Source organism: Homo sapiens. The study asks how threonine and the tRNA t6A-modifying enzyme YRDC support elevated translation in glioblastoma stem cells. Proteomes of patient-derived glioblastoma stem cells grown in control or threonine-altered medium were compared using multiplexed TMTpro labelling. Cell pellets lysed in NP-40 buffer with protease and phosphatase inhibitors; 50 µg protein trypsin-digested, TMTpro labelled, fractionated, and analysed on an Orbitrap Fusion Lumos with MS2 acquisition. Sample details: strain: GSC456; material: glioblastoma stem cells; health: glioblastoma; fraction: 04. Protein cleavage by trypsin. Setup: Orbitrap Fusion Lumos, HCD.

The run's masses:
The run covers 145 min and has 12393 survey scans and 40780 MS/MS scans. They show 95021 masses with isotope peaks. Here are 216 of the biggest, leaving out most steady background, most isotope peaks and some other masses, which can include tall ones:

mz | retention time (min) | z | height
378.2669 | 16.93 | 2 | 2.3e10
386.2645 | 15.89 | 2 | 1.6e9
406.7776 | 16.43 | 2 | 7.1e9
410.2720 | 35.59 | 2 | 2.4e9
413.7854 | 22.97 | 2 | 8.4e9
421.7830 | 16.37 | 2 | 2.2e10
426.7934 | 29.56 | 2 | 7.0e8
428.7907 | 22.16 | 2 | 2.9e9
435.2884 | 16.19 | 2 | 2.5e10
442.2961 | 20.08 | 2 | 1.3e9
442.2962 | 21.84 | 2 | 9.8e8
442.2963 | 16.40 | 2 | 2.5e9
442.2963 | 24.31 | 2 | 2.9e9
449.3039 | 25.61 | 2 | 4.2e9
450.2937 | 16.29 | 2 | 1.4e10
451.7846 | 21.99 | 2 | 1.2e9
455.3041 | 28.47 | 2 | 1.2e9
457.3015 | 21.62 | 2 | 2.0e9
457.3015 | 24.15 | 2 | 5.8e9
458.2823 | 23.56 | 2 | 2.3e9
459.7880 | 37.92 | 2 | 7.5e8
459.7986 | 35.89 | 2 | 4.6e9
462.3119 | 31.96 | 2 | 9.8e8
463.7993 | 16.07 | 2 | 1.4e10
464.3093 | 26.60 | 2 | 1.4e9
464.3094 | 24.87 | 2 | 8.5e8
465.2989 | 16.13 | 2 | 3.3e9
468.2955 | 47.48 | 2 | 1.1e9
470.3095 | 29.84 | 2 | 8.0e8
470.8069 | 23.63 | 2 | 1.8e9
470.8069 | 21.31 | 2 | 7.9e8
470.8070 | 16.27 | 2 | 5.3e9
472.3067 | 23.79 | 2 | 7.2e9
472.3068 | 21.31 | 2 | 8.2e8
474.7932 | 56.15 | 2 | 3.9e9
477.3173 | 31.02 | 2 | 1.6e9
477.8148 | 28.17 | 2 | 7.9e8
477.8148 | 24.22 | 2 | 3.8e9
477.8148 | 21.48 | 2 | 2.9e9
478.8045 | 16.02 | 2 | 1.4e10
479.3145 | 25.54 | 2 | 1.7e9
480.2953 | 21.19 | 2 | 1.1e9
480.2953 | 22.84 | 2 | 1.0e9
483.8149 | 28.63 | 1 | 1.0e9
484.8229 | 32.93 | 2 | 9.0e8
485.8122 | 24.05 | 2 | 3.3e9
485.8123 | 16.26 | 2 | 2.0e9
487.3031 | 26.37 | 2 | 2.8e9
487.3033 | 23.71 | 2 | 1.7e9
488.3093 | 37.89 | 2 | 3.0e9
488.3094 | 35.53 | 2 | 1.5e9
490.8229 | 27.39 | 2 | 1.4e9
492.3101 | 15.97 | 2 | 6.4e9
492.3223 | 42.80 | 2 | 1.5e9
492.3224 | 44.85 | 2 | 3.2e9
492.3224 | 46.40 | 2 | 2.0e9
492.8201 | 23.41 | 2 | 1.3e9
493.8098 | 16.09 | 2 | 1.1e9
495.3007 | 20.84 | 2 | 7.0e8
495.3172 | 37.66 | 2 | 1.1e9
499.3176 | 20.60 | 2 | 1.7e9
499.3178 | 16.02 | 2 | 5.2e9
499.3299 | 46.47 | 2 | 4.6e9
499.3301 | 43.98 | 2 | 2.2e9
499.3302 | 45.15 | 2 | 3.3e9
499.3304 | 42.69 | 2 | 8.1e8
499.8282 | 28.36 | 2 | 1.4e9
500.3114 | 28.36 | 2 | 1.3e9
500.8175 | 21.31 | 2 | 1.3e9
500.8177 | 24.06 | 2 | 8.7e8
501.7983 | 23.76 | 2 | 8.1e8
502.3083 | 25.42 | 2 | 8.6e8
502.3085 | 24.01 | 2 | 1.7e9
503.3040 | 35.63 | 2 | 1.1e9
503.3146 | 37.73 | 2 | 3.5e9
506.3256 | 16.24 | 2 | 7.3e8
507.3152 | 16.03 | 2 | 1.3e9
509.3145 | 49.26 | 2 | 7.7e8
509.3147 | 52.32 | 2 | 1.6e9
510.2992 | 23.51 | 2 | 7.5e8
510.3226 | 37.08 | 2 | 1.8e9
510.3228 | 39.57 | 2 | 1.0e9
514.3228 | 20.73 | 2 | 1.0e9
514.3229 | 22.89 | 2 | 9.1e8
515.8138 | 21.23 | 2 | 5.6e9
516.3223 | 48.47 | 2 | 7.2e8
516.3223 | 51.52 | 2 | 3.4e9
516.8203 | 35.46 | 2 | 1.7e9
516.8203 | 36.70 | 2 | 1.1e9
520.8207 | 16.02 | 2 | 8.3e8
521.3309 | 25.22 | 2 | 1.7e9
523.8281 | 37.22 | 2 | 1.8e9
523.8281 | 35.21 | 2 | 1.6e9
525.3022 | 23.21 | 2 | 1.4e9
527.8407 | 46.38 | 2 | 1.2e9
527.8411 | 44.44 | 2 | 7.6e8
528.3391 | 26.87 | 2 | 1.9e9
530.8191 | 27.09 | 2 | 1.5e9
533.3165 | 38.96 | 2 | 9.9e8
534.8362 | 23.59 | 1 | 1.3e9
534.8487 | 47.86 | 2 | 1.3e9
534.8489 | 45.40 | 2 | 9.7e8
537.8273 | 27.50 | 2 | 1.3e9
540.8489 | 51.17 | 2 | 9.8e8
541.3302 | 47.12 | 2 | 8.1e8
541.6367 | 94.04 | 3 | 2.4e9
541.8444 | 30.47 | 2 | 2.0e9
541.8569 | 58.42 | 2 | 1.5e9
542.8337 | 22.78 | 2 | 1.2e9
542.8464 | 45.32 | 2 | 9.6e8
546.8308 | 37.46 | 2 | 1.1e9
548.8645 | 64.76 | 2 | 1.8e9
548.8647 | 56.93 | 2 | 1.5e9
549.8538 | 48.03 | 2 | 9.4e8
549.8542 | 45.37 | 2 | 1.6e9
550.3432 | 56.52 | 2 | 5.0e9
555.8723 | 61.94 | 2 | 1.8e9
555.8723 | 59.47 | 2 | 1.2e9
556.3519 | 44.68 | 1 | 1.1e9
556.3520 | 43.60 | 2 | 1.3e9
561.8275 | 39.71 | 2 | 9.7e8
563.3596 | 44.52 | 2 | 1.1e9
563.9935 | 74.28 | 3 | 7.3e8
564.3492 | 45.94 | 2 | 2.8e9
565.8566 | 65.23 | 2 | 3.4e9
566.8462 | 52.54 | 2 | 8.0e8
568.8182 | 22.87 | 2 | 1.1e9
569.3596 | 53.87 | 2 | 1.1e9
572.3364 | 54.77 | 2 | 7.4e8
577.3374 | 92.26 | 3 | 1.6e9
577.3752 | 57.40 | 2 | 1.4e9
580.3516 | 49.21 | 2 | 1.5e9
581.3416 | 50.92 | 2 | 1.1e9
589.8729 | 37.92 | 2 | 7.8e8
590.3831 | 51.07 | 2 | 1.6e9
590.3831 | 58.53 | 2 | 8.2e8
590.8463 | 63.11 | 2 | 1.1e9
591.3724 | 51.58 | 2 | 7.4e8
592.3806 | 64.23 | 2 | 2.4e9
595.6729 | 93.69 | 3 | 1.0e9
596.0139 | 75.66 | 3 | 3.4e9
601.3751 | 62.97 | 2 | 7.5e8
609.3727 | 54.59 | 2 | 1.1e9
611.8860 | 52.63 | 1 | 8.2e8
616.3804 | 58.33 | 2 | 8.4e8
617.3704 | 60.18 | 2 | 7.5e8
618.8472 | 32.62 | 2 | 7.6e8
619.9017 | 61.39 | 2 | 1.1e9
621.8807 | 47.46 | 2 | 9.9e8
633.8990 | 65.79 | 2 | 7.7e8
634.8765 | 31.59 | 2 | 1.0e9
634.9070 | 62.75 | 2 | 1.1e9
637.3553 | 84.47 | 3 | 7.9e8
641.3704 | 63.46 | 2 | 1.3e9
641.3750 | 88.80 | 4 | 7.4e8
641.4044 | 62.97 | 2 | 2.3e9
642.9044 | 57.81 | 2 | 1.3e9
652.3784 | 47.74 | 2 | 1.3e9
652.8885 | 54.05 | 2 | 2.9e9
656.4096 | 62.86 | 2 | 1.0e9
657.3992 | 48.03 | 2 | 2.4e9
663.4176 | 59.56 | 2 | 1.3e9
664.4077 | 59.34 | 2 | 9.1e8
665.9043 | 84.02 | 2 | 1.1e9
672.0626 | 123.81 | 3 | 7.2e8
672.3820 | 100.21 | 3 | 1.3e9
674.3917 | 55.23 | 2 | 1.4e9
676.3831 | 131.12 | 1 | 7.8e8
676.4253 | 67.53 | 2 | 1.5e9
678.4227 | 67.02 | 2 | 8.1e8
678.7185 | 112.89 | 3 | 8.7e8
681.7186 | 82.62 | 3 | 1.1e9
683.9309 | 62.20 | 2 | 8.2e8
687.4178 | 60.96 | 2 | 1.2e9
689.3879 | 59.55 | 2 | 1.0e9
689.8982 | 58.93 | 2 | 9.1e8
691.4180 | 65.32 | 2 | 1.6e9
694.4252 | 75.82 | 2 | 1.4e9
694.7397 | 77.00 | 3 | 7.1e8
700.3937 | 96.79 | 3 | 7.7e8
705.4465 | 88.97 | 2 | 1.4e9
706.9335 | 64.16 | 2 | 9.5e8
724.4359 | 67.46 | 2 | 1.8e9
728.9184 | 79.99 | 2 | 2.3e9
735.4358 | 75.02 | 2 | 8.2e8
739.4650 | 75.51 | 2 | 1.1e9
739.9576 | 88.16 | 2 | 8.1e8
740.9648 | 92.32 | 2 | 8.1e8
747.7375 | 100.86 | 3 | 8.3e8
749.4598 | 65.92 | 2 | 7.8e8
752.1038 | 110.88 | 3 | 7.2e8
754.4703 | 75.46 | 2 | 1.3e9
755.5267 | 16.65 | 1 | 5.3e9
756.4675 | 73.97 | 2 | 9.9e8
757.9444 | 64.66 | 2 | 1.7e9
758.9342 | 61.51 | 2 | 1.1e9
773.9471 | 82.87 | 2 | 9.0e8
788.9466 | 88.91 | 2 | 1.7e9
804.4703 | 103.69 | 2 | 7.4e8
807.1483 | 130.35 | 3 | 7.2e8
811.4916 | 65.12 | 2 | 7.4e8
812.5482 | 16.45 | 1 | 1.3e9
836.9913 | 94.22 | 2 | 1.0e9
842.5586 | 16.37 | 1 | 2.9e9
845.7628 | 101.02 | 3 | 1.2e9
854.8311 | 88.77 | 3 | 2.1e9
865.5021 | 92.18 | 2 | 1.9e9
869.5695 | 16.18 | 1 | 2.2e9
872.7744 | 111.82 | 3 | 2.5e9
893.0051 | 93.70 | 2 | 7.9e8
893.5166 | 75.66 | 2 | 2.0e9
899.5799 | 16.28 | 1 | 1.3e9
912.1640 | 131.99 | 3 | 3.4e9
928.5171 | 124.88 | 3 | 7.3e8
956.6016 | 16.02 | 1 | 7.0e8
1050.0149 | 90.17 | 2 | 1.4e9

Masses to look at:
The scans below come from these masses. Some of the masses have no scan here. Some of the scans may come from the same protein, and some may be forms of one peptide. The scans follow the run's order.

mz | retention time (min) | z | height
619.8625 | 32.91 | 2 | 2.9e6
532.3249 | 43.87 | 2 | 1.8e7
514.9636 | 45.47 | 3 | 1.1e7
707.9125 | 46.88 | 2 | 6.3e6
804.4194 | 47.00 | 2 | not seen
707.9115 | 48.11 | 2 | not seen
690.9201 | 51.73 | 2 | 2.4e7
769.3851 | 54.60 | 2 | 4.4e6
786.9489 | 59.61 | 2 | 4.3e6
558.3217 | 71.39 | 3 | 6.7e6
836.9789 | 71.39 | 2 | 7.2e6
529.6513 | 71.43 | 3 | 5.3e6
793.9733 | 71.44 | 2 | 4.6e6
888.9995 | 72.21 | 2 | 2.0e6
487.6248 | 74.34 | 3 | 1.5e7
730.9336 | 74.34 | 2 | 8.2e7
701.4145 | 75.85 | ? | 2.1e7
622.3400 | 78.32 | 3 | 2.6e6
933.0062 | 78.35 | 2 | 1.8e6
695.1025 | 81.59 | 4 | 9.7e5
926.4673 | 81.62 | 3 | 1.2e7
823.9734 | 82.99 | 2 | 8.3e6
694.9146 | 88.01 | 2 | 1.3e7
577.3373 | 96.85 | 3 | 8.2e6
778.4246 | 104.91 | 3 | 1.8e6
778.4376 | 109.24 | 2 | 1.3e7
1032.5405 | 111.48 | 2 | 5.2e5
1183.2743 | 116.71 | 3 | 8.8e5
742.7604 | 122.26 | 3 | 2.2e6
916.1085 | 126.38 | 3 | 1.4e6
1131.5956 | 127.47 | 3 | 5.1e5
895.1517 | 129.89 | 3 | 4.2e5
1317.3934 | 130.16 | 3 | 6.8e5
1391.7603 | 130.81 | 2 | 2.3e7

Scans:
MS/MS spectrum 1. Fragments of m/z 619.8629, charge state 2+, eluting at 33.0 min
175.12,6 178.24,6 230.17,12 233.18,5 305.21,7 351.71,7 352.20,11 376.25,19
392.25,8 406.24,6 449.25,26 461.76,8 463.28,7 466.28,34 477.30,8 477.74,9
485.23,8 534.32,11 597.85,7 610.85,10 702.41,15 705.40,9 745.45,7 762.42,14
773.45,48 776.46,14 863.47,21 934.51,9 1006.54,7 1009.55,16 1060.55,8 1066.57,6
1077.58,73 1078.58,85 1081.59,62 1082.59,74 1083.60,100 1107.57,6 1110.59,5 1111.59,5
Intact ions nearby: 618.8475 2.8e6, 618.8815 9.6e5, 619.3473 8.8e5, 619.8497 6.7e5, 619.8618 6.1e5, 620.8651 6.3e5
Explained peaks:
175.12  y1
466.28  y4
705.40  y7
762.42  y8
863.47  y9
376.25  b1
477.30  b2
534.32  b3
702.41  b5
773.45  b6
352.20  y3-NH3
449.25  y4-NH3
745.45  a6
610.85  prec-H2O^2
305.21  intact tag
Peptide call: [TMTpro]-ATGPAAPPPR
Reliability: 99%

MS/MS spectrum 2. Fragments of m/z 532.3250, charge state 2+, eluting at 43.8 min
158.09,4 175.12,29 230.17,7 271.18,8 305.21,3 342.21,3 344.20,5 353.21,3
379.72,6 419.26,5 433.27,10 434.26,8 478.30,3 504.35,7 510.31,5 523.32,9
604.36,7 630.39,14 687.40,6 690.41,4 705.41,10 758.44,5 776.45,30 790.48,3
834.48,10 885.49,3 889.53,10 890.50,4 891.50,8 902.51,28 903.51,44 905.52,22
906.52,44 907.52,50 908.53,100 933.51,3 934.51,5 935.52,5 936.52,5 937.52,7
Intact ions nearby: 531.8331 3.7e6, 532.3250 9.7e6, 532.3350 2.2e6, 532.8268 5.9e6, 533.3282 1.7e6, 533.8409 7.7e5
Explained peaks:
175.12  y1
630.39  y6
434.26  b1
604.36  b3
705.41  b4
776.45  b5
889.53  b6
158.09  y1-NH3
271.18  y2-NH3
342.21  y3-NH3
687.40  b4-H2O
758.44  b5-H2O
523.32  prec-H2O^2
305.21  intact tag
Peptide call: [TMTpro]-EVATAIR
Reliability: 95%

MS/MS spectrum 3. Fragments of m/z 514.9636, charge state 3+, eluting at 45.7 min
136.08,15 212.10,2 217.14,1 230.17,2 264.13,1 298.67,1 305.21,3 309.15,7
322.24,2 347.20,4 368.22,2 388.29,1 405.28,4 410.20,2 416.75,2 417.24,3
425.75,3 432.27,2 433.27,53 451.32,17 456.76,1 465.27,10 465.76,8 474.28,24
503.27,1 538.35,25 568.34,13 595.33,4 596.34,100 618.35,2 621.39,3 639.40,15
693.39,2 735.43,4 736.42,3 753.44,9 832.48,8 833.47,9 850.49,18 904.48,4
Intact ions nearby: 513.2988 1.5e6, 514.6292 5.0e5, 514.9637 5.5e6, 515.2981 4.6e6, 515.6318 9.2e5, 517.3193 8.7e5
Explained peaks:
451.32  y1
538.35  y2
639.40  y3
753.44  y4
850.49  y5
425.75  y5^2
474.28  y6^2
433.27  b1
596.34  b2
693.39  b3
904.48  b5
621.39  y3-H2O
735.43  y4-H2O
736.42  y4-NH3
368.22  y4-H2O^2
832.48  y5-H2O
833.47  y5-NH3
416.75  y5-H2O^2
417.24  y5-NH3^2
465.27  y6-H2O^2
465.76  y6-NH3^2
405.28  a1
568.34  a2
212.10  internal PN
309.15  internal PPN
410.20  internal PPNT
136.08  Y immonium
305.21  intact tag
Peptide call: [TMTpro]-QYPPNTSK[TMTpro]
Reliability: 99%

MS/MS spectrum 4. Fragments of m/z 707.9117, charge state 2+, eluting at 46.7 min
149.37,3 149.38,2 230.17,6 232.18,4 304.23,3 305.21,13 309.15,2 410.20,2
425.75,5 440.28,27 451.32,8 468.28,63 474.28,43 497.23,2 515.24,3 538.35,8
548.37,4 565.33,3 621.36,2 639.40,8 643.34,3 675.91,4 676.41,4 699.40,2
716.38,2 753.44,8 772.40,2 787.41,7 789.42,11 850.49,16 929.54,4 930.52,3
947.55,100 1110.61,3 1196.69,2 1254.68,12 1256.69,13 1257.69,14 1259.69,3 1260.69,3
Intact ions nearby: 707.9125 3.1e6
Against scan 3, this peptide measures about 128.06 Da lighter. Shared peaks include scan 3's y1, y2, y3, y4, y5, y5^2 and y6^2. Shifted by that mass: that scan's b2 to 468.28 (b1 here), b3 to 565.33 (b2 here).
Explained peaks:
451.32  y1
538.35  y2
639.40  y3
753.44  y4
850.49  y5
425.75  y5^2
947.55  y6
474.28  y6^2
468.28  b1
565.33  b2
929.54  y6-H2O
930.52  y6-NH3
440.28  a1
699.40  prec-NH3^2
309.15  internal PPN
410.20  internal PPNT
497.23  internal PPNTS
305.21  intact tag
Peptide call: [TMTpro]-YPPNTSK[TMTpro]
Reliability: 99%

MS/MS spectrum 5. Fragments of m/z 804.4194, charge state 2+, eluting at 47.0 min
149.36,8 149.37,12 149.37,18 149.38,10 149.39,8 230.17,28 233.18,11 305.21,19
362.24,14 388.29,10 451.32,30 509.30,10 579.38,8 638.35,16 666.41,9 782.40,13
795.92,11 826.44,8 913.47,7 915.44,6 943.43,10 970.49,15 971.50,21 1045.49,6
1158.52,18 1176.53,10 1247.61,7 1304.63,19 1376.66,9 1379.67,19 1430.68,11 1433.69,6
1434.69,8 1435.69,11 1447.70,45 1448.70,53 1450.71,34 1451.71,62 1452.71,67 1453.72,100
Explained peaks:
451.32  y1
579.38  y2
666.41  y3
826.44  y4
913.47  y5
970.49  y6
362.24  b1
509.30  b2
638.35  b3
782.40  b5
305.21  intact tag
Peptide call: [TMTpro]-GFEGSC[Carbamidomethyl]SQK[TMTpro]
Reliability: 99%

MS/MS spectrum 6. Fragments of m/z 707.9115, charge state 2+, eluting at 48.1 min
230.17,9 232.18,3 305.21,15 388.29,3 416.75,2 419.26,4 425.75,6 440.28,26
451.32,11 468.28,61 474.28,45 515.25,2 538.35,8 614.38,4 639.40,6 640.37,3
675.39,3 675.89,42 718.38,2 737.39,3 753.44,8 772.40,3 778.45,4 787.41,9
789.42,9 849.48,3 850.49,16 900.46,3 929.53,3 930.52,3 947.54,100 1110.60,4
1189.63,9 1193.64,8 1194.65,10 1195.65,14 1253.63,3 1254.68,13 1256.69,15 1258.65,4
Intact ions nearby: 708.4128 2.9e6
Same precursor as scan 4. Shared peaks include scan 4's y1, y2, y3, y4, y5, y5^2, y6 and y6^2.
Explained peaks:
451.32  y1
538.35  y2
639.40  y3
753.44  y4
850.49  y5
425.75  y5^2
947.54  y6
474.28  y6^2
468.28  b1
416.75  y5-H2O^2
929.53  y6-H2O
930.52  y6-NH3
440.28  a1
305.21  intact tag
Peptide call: [TMTpro]-YPPNTSK[TMTpro]
Reliability: 99%

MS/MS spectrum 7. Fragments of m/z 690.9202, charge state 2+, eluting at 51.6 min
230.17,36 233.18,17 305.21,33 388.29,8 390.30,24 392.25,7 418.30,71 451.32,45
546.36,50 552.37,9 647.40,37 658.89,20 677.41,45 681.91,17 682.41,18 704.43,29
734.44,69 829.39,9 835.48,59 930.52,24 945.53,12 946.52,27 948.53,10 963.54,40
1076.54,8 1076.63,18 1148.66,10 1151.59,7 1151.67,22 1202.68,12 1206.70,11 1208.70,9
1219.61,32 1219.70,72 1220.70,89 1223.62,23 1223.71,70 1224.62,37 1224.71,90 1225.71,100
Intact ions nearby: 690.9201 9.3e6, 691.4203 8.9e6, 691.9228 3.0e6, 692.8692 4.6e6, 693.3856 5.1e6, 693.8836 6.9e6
Explained peaks:
451.32  y1
677.41  y3
734.44  y4
835.48  y5
963.54  y6
418.30  b1
546.36  b2
647.40  b3
704.43  b4
930.52  b6
945.53  y6-H2O
946.52  y6-NH3
390.30  a1
681.91  prec-H2O^2
682.41  prec-NH3^2
305.21  intact tag
Peptide call: [TMTpro]-LQTGPEK[TMTpro]
Reliability: 99%

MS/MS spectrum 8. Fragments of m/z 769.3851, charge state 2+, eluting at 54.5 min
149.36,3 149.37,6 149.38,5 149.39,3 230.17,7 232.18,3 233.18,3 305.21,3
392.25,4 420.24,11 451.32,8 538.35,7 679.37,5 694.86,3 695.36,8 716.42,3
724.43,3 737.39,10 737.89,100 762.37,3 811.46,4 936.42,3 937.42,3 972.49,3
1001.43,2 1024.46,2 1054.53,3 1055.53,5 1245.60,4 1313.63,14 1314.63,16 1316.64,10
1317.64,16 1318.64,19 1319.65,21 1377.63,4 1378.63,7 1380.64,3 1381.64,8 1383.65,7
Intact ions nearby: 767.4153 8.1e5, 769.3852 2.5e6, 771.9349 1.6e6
Explained peaks:
451.32  y1
538.35  y2
724.43  y3
811.46  y4
420.24  b1
1054.53  y6-CH4SO
936.42  b5-CH4SO
392.25  a1
737.39  prec-CH4SO^2
305.21  intact tag
937.42  b5-CH4SO isotope
Peptide call: [TMTpro]-DM[Oxidation]C[Carbamidomethyl]SWSK[TMTpro]
Reliability: 90%

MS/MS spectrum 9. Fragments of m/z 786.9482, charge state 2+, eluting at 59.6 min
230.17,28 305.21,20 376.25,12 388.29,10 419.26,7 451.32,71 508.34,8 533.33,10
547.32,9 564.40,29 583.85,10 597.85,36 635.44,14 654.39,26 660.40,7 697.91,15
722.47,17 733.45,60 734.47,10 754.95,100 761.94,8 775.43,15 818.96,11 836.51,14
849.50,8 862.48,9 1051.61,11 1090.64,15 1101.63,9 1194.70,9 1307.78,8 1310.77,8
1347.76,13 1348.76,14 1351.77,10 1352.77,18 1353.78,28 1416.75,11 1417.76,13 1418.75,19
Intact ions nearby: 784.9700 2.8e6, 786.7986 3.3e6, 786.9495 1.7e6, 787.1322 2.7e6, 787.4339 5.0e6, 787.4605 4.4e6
Explained peaks:
451.32  y1
564.40  y2
419.26  b1
547.32  b2
660.40  b3
775.43  b4
734.47  y4-CH4SO
849.50  y5-CH4SO
1090.64  y7-CH4SO
754.95  prec-CH4SO^2
305.21  intact tag
Peptide call: [TMTpro]-NQIDM[Oxidation]SLK[TMTpro]
Reliability: 99%
Likely interfering peptide: [TMTpro]-K[TMTpro]EAQELSQNSAIK[TMTpro] (3+), giving y3 635.44, y4 722.47, y5 836.51, y7 1051.61, b5 1194.70, b6 1307.78

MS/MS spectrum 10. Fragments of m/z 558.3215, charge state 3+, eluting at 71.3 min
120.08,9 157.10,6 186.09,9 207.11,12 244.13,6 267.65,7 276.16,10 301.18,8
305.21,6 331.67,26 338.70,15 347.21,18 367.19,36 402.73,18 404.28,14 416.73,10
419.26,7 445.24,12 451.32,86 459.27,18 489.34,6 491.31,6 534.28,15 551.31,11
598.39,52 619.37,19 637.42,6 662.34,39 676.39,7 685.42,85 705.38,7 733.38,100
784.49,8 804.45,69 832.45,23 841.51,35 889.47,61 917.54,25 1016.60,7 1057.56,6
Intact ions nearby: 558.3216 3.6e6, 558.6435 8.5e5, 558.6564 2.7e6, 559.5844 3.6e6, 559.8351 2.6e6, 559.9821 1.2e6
Explained peaks:
451.32  y1
598.39  y2
685.42  y3
784.49  y4
841.51  y5
419.26  b1
534.28  b2
662.34  b3
733.38  b4
832.45  b5
889.47  b6
1057.56  b8-H2O
705.38  a4
804.45  a5
157.10  internal VG
244.13  internal GVS
120.08  F immonium
305.21  intact tag
Peptide call: [TMTpro]-NDQAVGVSFK[TMTpro]
Reliability: 99%

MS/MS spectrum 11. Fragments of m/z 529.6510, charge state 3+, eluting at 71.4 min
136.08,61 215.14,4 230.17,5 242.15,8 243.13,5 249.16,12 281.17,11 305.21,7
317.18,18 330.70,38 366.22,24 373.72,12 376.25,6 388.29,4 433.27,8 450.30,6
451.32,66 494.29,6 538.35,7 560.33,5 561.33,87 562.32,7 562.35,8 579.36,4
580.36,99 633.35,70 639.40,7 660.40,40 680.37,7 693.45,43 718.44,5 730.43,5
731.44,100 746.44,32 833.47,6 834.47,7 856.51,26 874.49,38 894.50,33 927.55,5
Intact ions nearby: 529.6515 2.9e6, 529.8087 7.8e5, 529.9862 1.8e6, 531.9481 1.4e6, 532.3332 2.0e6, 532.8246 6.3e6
Explained peaks:
451.32  y1
580.36  y2
693.45  y3
856.51  y4
927.55  y5
376.25  b1
433.27  b2
561.33  b3
660.40  b4
731.44  b5
894.50  b6
562.35  y2-H2O
215.14  internal LE-CO
243.13  internal LE
136.08  Y immonium
305.21  intact tag
Peptide call: [TMTpro]-AGQVAYLEK[TMTpro]
Reliability: 99%

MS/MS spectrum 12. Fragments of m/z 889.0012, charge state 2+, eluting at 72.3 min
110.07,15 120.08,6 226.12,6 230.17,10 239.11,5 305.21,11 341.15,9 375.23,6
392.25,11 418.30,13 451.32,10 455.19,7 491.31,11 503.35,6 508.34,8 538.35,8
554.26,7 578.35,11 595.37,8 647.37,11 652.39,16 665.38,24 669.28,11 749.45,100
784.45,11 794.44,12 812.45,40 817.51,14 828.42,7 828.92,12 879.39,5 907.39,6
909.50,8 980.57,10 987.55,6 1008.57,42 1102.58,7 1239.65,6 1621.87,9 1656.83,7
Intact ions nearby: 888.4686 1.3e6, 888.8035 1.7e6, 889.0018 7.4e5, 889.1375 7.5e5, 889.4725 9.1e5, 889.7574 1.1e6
Explained peaks:
451.32  y1
538.35  y2
418.30  b1
1239.65  b8
305.21  intact tag
Peptide call: [TMTpro]-LQNTSLYDSK[TMTpro]
Reliability: 75%
Runners-up: [TMTpro]-LHQEAPSNSGK[TMTpro] at M+1 (confidence 10%)
Likely interfering peptide: [TMTpro]-SVSSFPVPQDNVDTHPGSGK[TMTpro] (3+), giving b2 491.31, y2 508.34, b3 578.35, y3 595.37, y4 652.39, b4 665.38, y5 749.45, b5 812.45, b6 909.50, y7 987.55, b7 1008.57, y8 1102.58

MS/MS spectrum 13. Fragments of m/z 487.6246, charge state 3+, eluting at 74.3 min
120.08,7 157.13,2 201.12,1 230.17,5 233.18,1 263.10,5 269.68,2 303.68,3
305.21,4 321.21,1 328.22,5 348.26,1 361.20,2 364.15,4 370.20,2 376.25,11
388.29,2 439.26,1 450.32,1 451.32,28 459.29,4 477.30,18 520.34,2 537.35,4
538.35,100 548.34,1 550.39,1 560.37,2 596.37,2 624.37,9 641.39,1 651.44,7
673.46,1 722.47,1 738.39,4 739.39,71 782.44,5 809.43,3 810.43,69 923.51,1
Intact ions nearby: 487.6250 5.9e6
Explained peaks:
451.32  y1
538.35  y2
269.68  y2^2
651.44  y3
722.47  y4
376.25  b1
477.30  b2
624.37  b3
739.39  b4
810.43  b5
923.51  b6
520.34  y2-H2O
459.29  b2-H2O
348.26  a1
596.37  a3
782.44  a5
201.12  internal IS
263.10  internal FD
364.15  internal TFD
120.08  F immonium
305.21  intact tag
Peptide call: [TMTpro]-ATFDAISK[TMTpro]
Reliability: 99%

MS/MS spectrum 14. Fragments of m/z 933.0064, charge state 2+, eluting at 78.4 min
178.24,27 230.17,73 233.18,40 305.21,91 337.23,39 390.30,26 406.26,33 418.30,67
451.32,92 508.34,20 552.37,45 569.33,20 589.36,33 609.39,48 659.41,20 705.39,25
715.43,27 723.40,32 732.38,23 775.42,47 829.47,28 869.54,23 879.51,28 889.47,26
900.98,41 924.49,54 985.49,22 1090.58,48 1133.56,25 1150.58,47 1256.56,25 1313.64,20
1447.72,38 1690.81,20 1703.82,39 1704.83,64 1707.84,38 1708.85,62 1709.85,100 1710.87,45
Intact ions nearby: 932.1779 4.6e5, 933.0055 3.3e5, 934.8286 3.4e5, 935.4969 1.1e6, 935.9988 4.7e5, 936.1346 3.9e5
Explained peaks:
451.32  y1
552.37  y2
715.43  y3
829.47  y4
1090.58  y6
1447.72  y10
418.30  b1
589.36  b3
775.42  b5
889.47  b6
1150.58  b8
1313.64  b9
1133.56  b8-NH3
390.30  a1
924.49  prec-NH3^2
305.21  intact tag
Peptide call: [TMTpro]-LGNADNFNYTK[TMTpro]
Reliability: 99%

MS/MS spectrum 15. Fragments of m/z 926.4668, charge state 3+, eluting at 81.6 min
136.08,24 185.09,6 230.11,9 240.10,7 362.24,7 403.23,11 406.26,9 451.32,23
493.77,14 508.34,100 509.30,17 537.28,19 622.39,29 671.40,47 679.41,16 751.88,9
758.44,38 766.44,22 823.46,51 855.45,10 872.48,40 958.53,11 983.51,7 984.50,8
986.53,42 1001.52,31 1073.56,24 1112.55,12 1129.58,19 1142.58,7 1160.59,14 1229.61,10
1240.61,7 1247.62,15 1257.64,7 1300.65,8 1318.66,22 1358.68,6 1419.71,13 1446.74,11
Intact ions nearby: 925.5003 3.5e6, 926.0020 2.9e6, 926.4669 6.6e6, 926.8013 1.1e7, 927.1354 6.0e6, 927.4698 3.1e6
Explained peaks:
451.32  y1
508.34  y2
671.40  y3
758.44  y4
872.48  y5
1001.52  y6
1129.58  y7
1257.64  y8
1358.68  y9
362.24  b1
509.30  b2
622.39  b3
679.41  b4
766.44  b5
823.46  b6
986.53  b7
1073.56  b8
1160.59  b9
1247.62  b10
1318.66  b11
1419.71  b12
855.45  y5-NH3
983.51  y6-H2O
984.50  y6-NH3
1112.55  y7-NH3
1240.61  y8-NH3
1142.58  b9-H2O
1229.61  b10-H2O
1300.65  b11-H2O
958.53  a7
230.11  internal TQ
136.08  Y immonium
Peptide call: [TMTpro]-GFLGSGYSSSATTQQENSYGK[TMTpro]
Reliability: 99%

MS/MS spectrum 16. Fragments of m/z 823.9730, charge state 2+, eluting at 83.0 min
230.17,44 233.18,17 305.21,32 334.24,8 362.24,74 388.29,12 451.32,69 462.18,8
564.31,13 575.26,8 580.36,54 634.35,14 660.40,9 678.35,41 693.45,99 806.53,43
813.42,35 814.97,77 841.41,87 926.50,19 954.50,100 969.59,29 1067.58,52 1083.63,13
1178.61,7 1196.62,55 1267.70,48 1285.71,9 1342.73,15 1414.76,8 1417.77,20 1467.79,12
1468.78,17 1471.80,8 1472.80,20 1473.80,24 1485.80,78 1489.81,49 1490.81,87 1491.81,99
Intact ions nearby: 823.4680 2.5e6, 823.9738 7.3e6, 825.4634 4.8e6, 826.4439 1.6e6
Explained peaks:
451.32  y1
580.36  y2
693.45  y3
806.53  y4
969.59  y5
1083.63  y6
1285.71  y7
362.24  b1
564.31  b2
678.35  b3
841.41  b4
954.50  b5
1067.58  b6
1196.62  b7
1267.70  y7-H2O
634.35  y7-H2O^2
1178.61  b7-H2O
334.24  a1
813.42  a4
926.50  a5
814.97  prec-H2O^2
305.21  intact tag
Peptide call: [TMTpro]-GW[Oxidation]NYILEK[TMTpro]
Reliability: 90%

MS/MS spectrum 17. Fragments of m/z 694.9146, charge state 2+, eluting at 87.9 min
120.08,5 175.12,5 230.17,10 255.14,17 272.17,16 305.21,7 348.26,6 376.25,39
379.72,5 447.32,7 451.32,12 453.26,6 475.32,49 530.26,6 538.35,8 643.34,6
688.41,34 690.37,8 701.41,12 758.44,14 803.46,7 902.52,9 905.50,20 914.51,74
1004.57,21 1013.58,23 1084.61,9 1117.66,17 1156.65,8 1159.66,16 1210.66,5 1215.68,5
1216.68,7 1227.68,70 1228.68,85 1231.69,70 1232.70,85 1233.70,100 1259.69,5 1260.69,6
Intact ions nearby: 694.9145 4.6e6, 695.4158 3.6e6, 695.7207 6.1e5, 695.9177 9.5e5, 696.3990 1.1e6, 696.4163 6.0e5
Explained peaks:
175.12  y1
272.17  y2
688.41  y6
914.51  y8
1013.58  y9
376.25  b1
475.32  b2
701.41  b4
758.44  b5
905.50  b6
1004.57  b7
1117.66  b8
255.14  y2-NH3
348.26  a1
447.32  a2
530.26  internal PEGFV
643.34  internal PEGFVI
120.08  F immonium
305.21  intact tag
Peptide call: [TMTpro]-AVPEGFVIPR
Reliability: 99%

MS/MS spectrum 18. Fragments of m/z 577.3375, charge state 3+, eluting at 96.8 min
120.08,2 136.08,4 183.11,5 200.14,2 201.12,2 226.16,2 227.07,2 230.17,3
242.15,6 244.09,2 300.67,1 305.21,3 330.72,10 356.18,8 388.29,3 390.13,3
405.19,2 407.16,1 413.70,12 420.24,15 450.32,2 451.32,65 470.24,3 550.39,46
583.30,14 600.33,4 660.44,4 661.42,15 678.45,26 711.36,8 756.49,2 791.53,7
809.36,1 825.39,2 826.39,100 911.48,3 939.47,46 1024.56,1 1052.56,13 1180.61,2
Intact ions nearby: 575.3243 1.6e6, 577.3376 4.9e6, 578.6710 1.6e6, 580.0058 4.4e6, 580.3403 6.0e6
Explained peaks:
451.32  y1
226.16  y1^2
550.39  y2
678.45  y3
791.53  y4
420.24  b1
583.30  b2
711.36  b3
826.39  b4
939.47  b5
1052.56  b6
1180.61  b7
660.44  y3-H2O
661.42  y3-NH3
809.36  b4-NH3
911.48  a5
1024.56  a6
242.15  internal LQ
244.09  internal QD
407.16  internal YQD
136.08  Y immonium
305.21  intact tag
Peptide call: [TMTpro]-DYQDLLQVK[TMTpro]
Reliability: 99%

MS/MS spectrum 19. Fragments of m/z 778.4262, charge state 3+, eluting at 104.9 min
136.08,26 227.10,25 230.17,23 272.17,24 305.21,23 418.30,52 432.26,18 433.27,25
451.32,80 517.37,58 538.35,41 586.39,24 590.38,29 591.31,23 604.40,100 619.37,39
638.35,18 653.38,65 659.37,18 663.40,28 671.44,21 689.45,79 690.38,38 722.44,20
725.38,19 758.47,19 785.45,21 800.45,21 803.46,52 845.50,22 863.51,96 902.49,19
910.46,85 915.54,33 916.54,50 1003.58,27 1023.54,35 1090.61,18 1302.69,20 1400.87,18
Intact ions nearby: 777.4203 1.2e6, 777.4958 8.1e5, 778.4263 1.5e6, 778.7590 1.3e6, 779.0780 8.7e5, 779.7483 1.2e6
Explained peaks:
451.32  y1
653.38  y3
863.51  y5
432.26  y5^2
638.35  b3
725.38  b4
910.46  b6
1023.54  b7
845.50  y5-H2O
916.54  y6-H2O
305.21  intact tag
Peptide call: [TMTpro]-EGFSGQIQFTAPLSDK[TMTpro]
Reliability: 90%

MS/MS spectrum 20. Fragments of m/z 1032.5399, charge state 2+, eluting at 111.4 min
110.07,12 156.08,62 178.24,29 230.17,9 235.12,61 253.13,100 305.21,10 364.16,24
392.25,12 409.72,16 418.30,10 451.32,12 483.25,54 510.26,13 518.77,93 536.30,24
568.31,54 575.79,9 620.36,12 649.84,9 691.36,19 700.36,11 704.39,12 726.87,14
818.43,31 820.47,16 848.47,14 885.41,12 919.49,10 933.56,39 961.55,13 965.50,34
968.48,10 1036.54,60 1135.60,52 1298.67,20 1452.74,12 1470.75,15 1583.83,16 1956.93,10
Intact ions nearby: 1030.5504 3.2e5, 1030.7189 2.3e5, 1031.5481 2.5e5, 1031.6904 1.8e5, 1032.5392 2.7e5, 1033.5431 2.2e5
Explained peaks: no assignments
Peptide call: no peptide assigned

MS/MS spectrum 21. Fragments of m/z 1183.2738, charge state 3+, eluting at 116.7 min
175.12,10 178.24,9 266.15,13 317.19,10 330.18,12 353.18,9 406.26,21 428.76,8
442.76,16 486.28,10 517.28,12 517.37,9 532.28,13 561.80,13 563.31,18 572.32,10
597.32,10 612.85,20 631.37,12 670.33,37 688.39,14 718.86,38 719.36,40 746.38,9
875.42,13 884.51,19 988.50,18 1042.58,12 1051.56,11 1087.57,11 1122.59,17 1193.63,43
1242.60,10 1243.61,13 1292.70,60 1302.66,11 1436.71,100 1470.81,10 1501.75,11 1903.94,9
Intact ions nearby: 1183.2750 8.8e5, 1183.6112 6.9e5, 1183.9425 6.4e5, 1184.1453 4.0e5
Explained peaks:
175.12  y1
317.19  y3
532.28  y5
746.38  y7
875.42  y8
988.50  y9
1087.57  y10
1302.66  y12
1501.75  y14
1903.94  y18
406.26  b1
631.37  b3
688.39  b4
884.51  b6
1042.58  b8
1470.81  b12
Peptide call: [TMTpro]-TPQGPVSATVEVSSPTGFAQSQVLEDVSQAAR
Reliability: 99%

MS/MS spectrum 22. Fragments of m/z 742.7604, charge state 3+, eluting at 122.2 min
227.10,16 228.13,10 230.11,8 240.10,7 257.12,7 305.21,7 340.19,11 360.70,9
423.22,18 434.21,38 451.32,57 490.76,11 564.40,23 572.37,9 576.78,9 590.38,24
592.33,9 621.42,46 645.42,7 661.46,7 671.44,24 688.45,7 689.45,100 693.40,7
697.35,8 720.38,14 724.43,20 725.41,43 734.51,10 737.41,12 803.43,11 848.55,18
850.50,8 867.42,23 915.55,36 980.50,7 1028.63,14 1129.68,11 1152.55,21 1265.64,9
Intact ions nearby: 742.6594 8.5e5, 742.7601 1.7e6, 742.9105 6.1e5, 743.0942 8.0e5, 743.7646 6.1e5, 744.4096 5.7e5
Explained peaks:
451.32  y1
564.40  y2
621.42  y3
734.51  y4
848.55  y5
592.33  b3
720.38  b4
867.42  b5
980.50  b6
1152.55  b8
1265.64  b9
803.43  b5-CH4SO
305.21  intact tag
Peptide call: [TMTpro]-SAEQM[Oxidation]IGDIINLGLK[TMTpro]
Reliability: 99%

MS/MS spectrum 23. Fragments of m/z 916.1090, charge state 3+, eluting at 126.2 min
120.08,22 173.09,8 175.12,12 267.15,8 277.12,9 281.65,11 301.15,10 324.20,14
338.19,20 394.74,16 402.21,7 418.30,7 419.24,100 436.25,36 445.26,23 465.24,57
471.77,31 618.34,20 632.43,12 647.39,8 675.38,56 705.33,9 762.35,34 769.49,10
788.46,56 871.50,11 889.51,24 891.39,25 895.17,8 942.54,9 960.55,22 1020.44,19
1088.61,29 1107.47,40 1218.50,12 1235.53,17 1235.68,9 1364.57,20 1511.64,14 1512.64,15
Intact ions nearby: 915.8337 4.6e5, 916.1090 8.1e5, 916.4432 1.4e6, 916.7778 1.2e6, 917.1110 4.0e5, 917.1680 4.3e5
Explained peaks:
175.12  y1
419.24  y3
705.33  y6
762.35  y7
891.39  y8
1020.44  y9
1107.47  y10
1235.53  y11
1364.57  y12
1511.64  y13
465.24  b1
675.38  b3
788.46  b4
889.51  b5
960.55  b6
1088.61  b7
1235.68  b8
402.21  y3-NH3
1218.50  y11-NH3
871.50  b5-H2O
942.54  b6-H2O
647.39  a3
173.09  internal TA
277.12  internal FE
301.15  internal TAQ
120.08  F immonium
1512.64  y13 isotope
Peptide call: [TMTpro]-C[Carbamidomethyl]PLLTAQFFEQSEEGGNDPFR
Reliability: 99%

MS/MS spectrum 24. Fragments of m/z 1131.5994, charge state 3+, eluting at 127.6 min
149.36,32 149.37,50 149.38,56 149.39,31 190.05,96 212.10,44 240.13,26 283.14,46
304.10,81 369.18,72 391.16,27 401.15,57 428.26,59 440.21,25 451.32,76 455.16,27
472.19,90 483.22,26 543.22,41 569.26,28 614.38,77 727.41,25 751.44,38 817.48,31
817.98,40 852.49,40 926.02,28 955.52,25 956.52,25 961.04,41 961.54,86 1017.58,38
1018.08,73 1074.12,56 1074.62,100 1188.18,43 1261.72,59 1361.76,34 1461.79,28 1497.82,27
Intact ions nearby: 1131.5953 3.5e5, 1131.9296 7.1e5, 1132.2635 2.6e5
Explained peaks:
451.32  y1
614.38  y2
751.44  y3
852.49  y4
817.48  y8^2
961.04  y11^2
1017.58  y12^2
1074.12  y13^2
190.05  b1
304.10  b2
401.15  b3
472.19  b4
543.22  b5
455.16  b4-NH3
212.10  internal NP
240.13  internal PAA
283.14  internal NPA
369.18  internal PAAE
391.16  internal EFN
440.21  internal PAAEA
569.26  internal PAAEAE
817.98  y8^2 isotope
961.54  y11^2 isotope
1018.08  y12^2 isotope
1074.62  y13^2 isotope
Peptide call: [Acetyl]-M[Oxidation]NPAAEAEFNILLATDSYK[TMTpro]VTHYK[TMTpro]
Reliability: 99%

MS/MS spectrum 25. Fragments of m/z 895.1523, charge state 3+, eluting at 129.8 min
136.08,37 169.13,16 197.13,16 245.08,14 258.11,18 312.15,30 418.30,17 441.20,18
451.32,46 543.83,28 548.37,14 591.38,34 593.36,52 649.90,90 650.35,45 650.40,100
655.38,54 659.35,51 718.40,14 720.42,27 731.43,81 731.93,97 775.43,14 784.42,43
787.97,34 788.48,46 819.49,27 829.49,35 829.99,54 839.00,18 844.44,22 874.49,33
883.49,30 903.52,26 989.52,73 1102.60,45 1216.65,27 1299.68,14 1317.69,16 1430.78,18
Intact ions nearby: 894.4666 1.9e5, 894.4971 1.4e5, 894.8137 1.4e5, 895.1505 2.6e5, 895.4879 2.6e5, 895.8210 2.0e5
Explained peaks:
451.32  y1
655.38  y3
784.42  y4
883.49  y5
418.30  b1
718.40  b4
775.43  b5
874.49  b6
989.52  b7
1102.60  b8
1216.65  b9
1317.69  b10
1430.78  b11
591.38  y3-CH4SO
720.42  y4-CH4SO
819.49  y5-CH4SO
1299.68  b10-H2O
Peptide call: [TMTpro]-IQGDGVDINTLQEIVEGM[Oxidation]K[TMTpro]
Reliability: 99%

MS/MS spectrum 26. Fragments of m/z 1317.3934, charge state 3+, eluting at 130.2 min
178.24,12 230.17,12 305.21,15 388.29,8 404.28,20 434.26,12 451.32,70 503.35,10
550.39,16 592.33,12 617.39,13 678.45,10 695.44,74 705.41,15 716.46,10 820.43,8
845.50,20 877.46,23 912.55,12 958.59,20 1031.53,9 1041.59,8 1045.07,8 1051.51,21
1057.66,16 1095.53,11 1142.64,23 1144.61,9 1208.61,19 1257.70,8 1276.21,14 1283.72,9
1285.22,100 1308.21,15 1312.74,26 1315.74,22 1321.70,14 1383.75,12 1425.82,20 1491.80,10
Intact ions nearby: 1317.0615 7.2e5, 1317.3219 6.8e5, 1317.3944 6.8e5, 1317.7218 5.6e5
Explained peaks:
451.32  y1
695.44  y3
1383.75  y9
1045.07  y13^2
404.28  b1
503.35  b2
617.39  b3
716.46  b4
845.50  b5
958.59  b6
1057.66  b7
1315.74  b9
1283.72  b18^2
305.21  intact tag
Peptide call: [TMTpro]-VVNVEIVEEPVSYVSGEK[TMTpro]PEEFSVPFK[TMTpro] at M+1
Reliability: 90%

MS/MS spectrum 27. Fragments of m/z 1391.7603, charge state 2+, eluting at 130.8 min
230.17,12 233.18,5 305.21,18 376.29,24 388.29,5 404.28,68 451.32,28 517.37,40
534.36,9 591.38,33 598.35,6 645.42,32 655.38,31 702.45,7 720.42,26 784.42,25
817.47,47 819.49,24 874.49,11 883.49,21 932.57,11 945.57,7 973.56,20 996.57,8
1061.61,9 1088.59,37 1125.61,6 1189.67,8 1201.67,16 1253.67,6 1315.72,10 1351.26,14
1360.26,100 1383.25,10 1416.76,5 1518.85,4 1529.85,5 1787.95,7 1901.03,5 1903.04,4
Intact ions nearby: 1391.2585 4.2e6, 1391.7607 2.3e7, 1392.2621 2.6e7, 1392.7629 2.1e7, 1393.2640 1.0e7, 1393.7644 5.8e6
Relative to scan 25, the neutral mass is about 99.07 Da heavier. The peaks in common include scan 25's y1, y3, y4 and y5. Shifted by that mass: scan 25's b1 to 517.37 (b2 here), b4 to 817.47 (b5 here), b5 to 874.49 (b6 here), b6 to 973.56 (b7 here), b7 to 1088.59 (b8 here).
Explained peaks:
451.32  y1
598.35  y2
655.38  y3
784.42  y4
883.49  y5
996.57  y6
1125.61  y7
1253.67  y8
404.28  b1
517.37  b2
645.42  b3
702.45  b4
817.47  b5
874.49  b6
973.56  b7
1088.59  b8
1201.67  b9
1315.72  b10
1416.76  b11
1529.85  b12
534.36  y2-CH4SO
591.38  y3-CH4SO
720.42  y4-CH4SO
819.49  y5-CH4SO
932.57  y6-CH4SO
1061.61  y7-CH4SO
1189.67  y8-CH4SO
376.29  a1
945.57  a7
1383.25  prec-NH3^2
305.21  intact tag
Peptide call: [TMTpro]-VIQGDGVDINTLQEIVEGM[Oxidation]K[TMTpro]
Reliability: 99%

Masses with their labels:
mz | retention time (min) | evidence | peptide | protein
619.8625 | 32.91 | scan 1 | [TMTpro]-ATGPAAPPPR | SYNM
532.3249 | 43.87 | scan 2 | [TMTpro]-EVATAIR | RPS2
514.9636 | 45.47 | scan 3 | [TMTpro]-QYPPNTSK[TMTpro] | NAMPT
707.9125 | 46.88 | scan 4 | [TMTpro]-YPPNTSK[TMTpro] | NAMPT
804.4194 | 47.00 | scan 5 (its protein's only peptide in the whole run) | [TMTpro]-GFEGSC[Carbamidomethyl]SQK[TMTpro] | HTATSF1 (rests on one peptide)
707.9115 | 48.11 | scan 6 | [TMTpro]-YPPNTSK[TMTpro] | NAMPT
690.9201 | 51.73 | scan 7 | [TMTpro]-LQTGPEK[TMTpro] | SYNM
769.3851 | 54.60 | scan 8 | [TMTpro]-DM[Oxidation]C[Carbamidomethyl]SWSK[TMTpro] | MYO5A
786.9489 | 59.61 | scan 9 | [TMTpro]-NQIDM[Oxidation]SLK[TMTpro] | GLMN
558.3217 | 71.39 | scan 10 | [TMTpro]-NDQAVGVSFK[TMTpro] | SYNM
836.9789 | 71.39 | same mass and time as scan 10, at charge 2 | [TMTpro]-NDQAVGVSFK[TMTpro] | SYNM
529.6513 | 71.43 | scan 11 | [TMTpro]-AGQVAYLEK[TMTpro] | MYO5A (or a close relative)
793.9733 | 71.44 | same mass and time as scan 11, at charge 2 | [TMTpro]-AGQVAYLEK[TMTpro] | MYO5A (or a close relative)
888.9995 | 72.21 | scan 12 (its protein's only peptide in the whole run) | [TMTpro]-LQNTSLYDSK[TMTpro] (uncertain) | POT1, if the peptide is right (rests on one peptide)
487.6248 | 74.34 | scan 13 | [TMTpro]-ATFDAISK[TMTpro] | RPS2
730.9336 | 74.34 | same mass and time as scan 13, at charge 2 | [TMTpro]-ATFDAISK[TMTpro] | RPS2
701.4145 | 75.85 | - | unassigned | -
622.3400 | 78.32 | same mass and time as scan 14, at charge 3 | [TMTpro]-LGNADNFNYTK[TMTpro] | MYO5A
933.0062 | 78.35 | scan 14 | [TMTpro]-LGNADNFNYTK[TMTpro] | MYO5A
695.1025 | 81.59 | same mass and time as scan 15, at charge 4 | [TMTpro]-GFLGSGYSSSATTQQENSYGK[TMTpro] | SYNM
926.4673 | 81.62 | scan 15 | [TMTpro]-GFLGSGYSSSATTQQENSYGK[TMTpro] | SYNM
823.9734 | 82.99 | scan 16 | [TMTpro]-GW[Oxidation]NYILEK[TMTpro] | NAMPT
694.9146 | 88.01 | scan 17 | [TMTpro]-AVPEGFVIPR | NAMPT
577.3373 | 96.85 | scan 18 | [TMTpro]-DYQDLLQVK[TMTpro] | SYNM
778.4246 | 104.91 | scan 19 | [TMTpro]-EGFSGQIQFTAPLSDK[TMTpro] | SYNM
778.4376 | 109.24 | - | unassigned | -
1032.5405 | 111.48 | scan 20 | unassigned | -
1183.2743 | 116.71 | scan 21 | [TMTpro]-TPQGPVSATVEVSSPTGFAQSQVLEDVSQAAR | SYNM
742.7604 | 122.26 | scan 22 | [TMTpro]-SAEQM[Oxidation]IGDIINLGLK[TMTpro] | SYNM
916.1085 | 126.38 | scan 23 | [TMTpro]-C[Carbamidomethyl]PLLTAQFFEQSEEGGNDPFR | GLMN
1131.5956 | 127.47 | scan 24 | [Acetyl]-M[Oxidation]NPAAEAEFNILLATDSYK[TMTpro]VTHYK[TMTpro] | NAMPT
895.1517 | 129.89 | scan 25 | [TMTpro]-IQGDGVDINTLQEIVEGM[Oxidation]K[TMTpro] | NAMPT
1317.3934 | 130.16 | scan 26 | [TMTpro]-VVNVEIVEEPVSYVSGEK[TMTpro]PEEFSVPFK[TMTpro] at M+1 | SYNM
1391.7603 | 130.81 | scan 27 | [TMTpro]-VIQGDGVDINTLQEIVEGM[Oxidation]K[TMTpro] | NAMPT

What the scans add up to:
- Scans 1, 7, 10, 15, 18, 19, 21, 22 and 26: 9 peptides of Synemin (SYNM, O15061). These scans cover residues 6-12, 170-179, 293-301, 397-417, 721-735, 743-769, 1094-1125, 1271-1286 and 1497-1506 of its 1565 residues.
- Scans 2 and 13: 2 peptides of Small ribosomal subunit protein uS5 (RPS2, P15880). These scans cover residues 146-152 and 239-246 of its 293 residues.
- Scans 3, 4, 6, 16, 17, 24, 25 and 27: 7 peptides of Nicotinamide phosphoribosyltransferase (NAMPT, P43490). These scans cover residues 1-32, 100-107, 118-127 and 350-369 of its 491 residues.
- Scans 8, 11 and 14: 3 peptides of Unconventional myosin-Va (MYO5A, Q9Y4I1). These scans cover residues 279-289, 752-760 and 1709-1715 of its 1855 residues. 1 of the peptides could also come from a close relative.
- Scans 9 and 23: 2 peptides of Glomulin (GLMN, Q92990). These scans cover residues 218-238 and 426-433 of its 594 residues.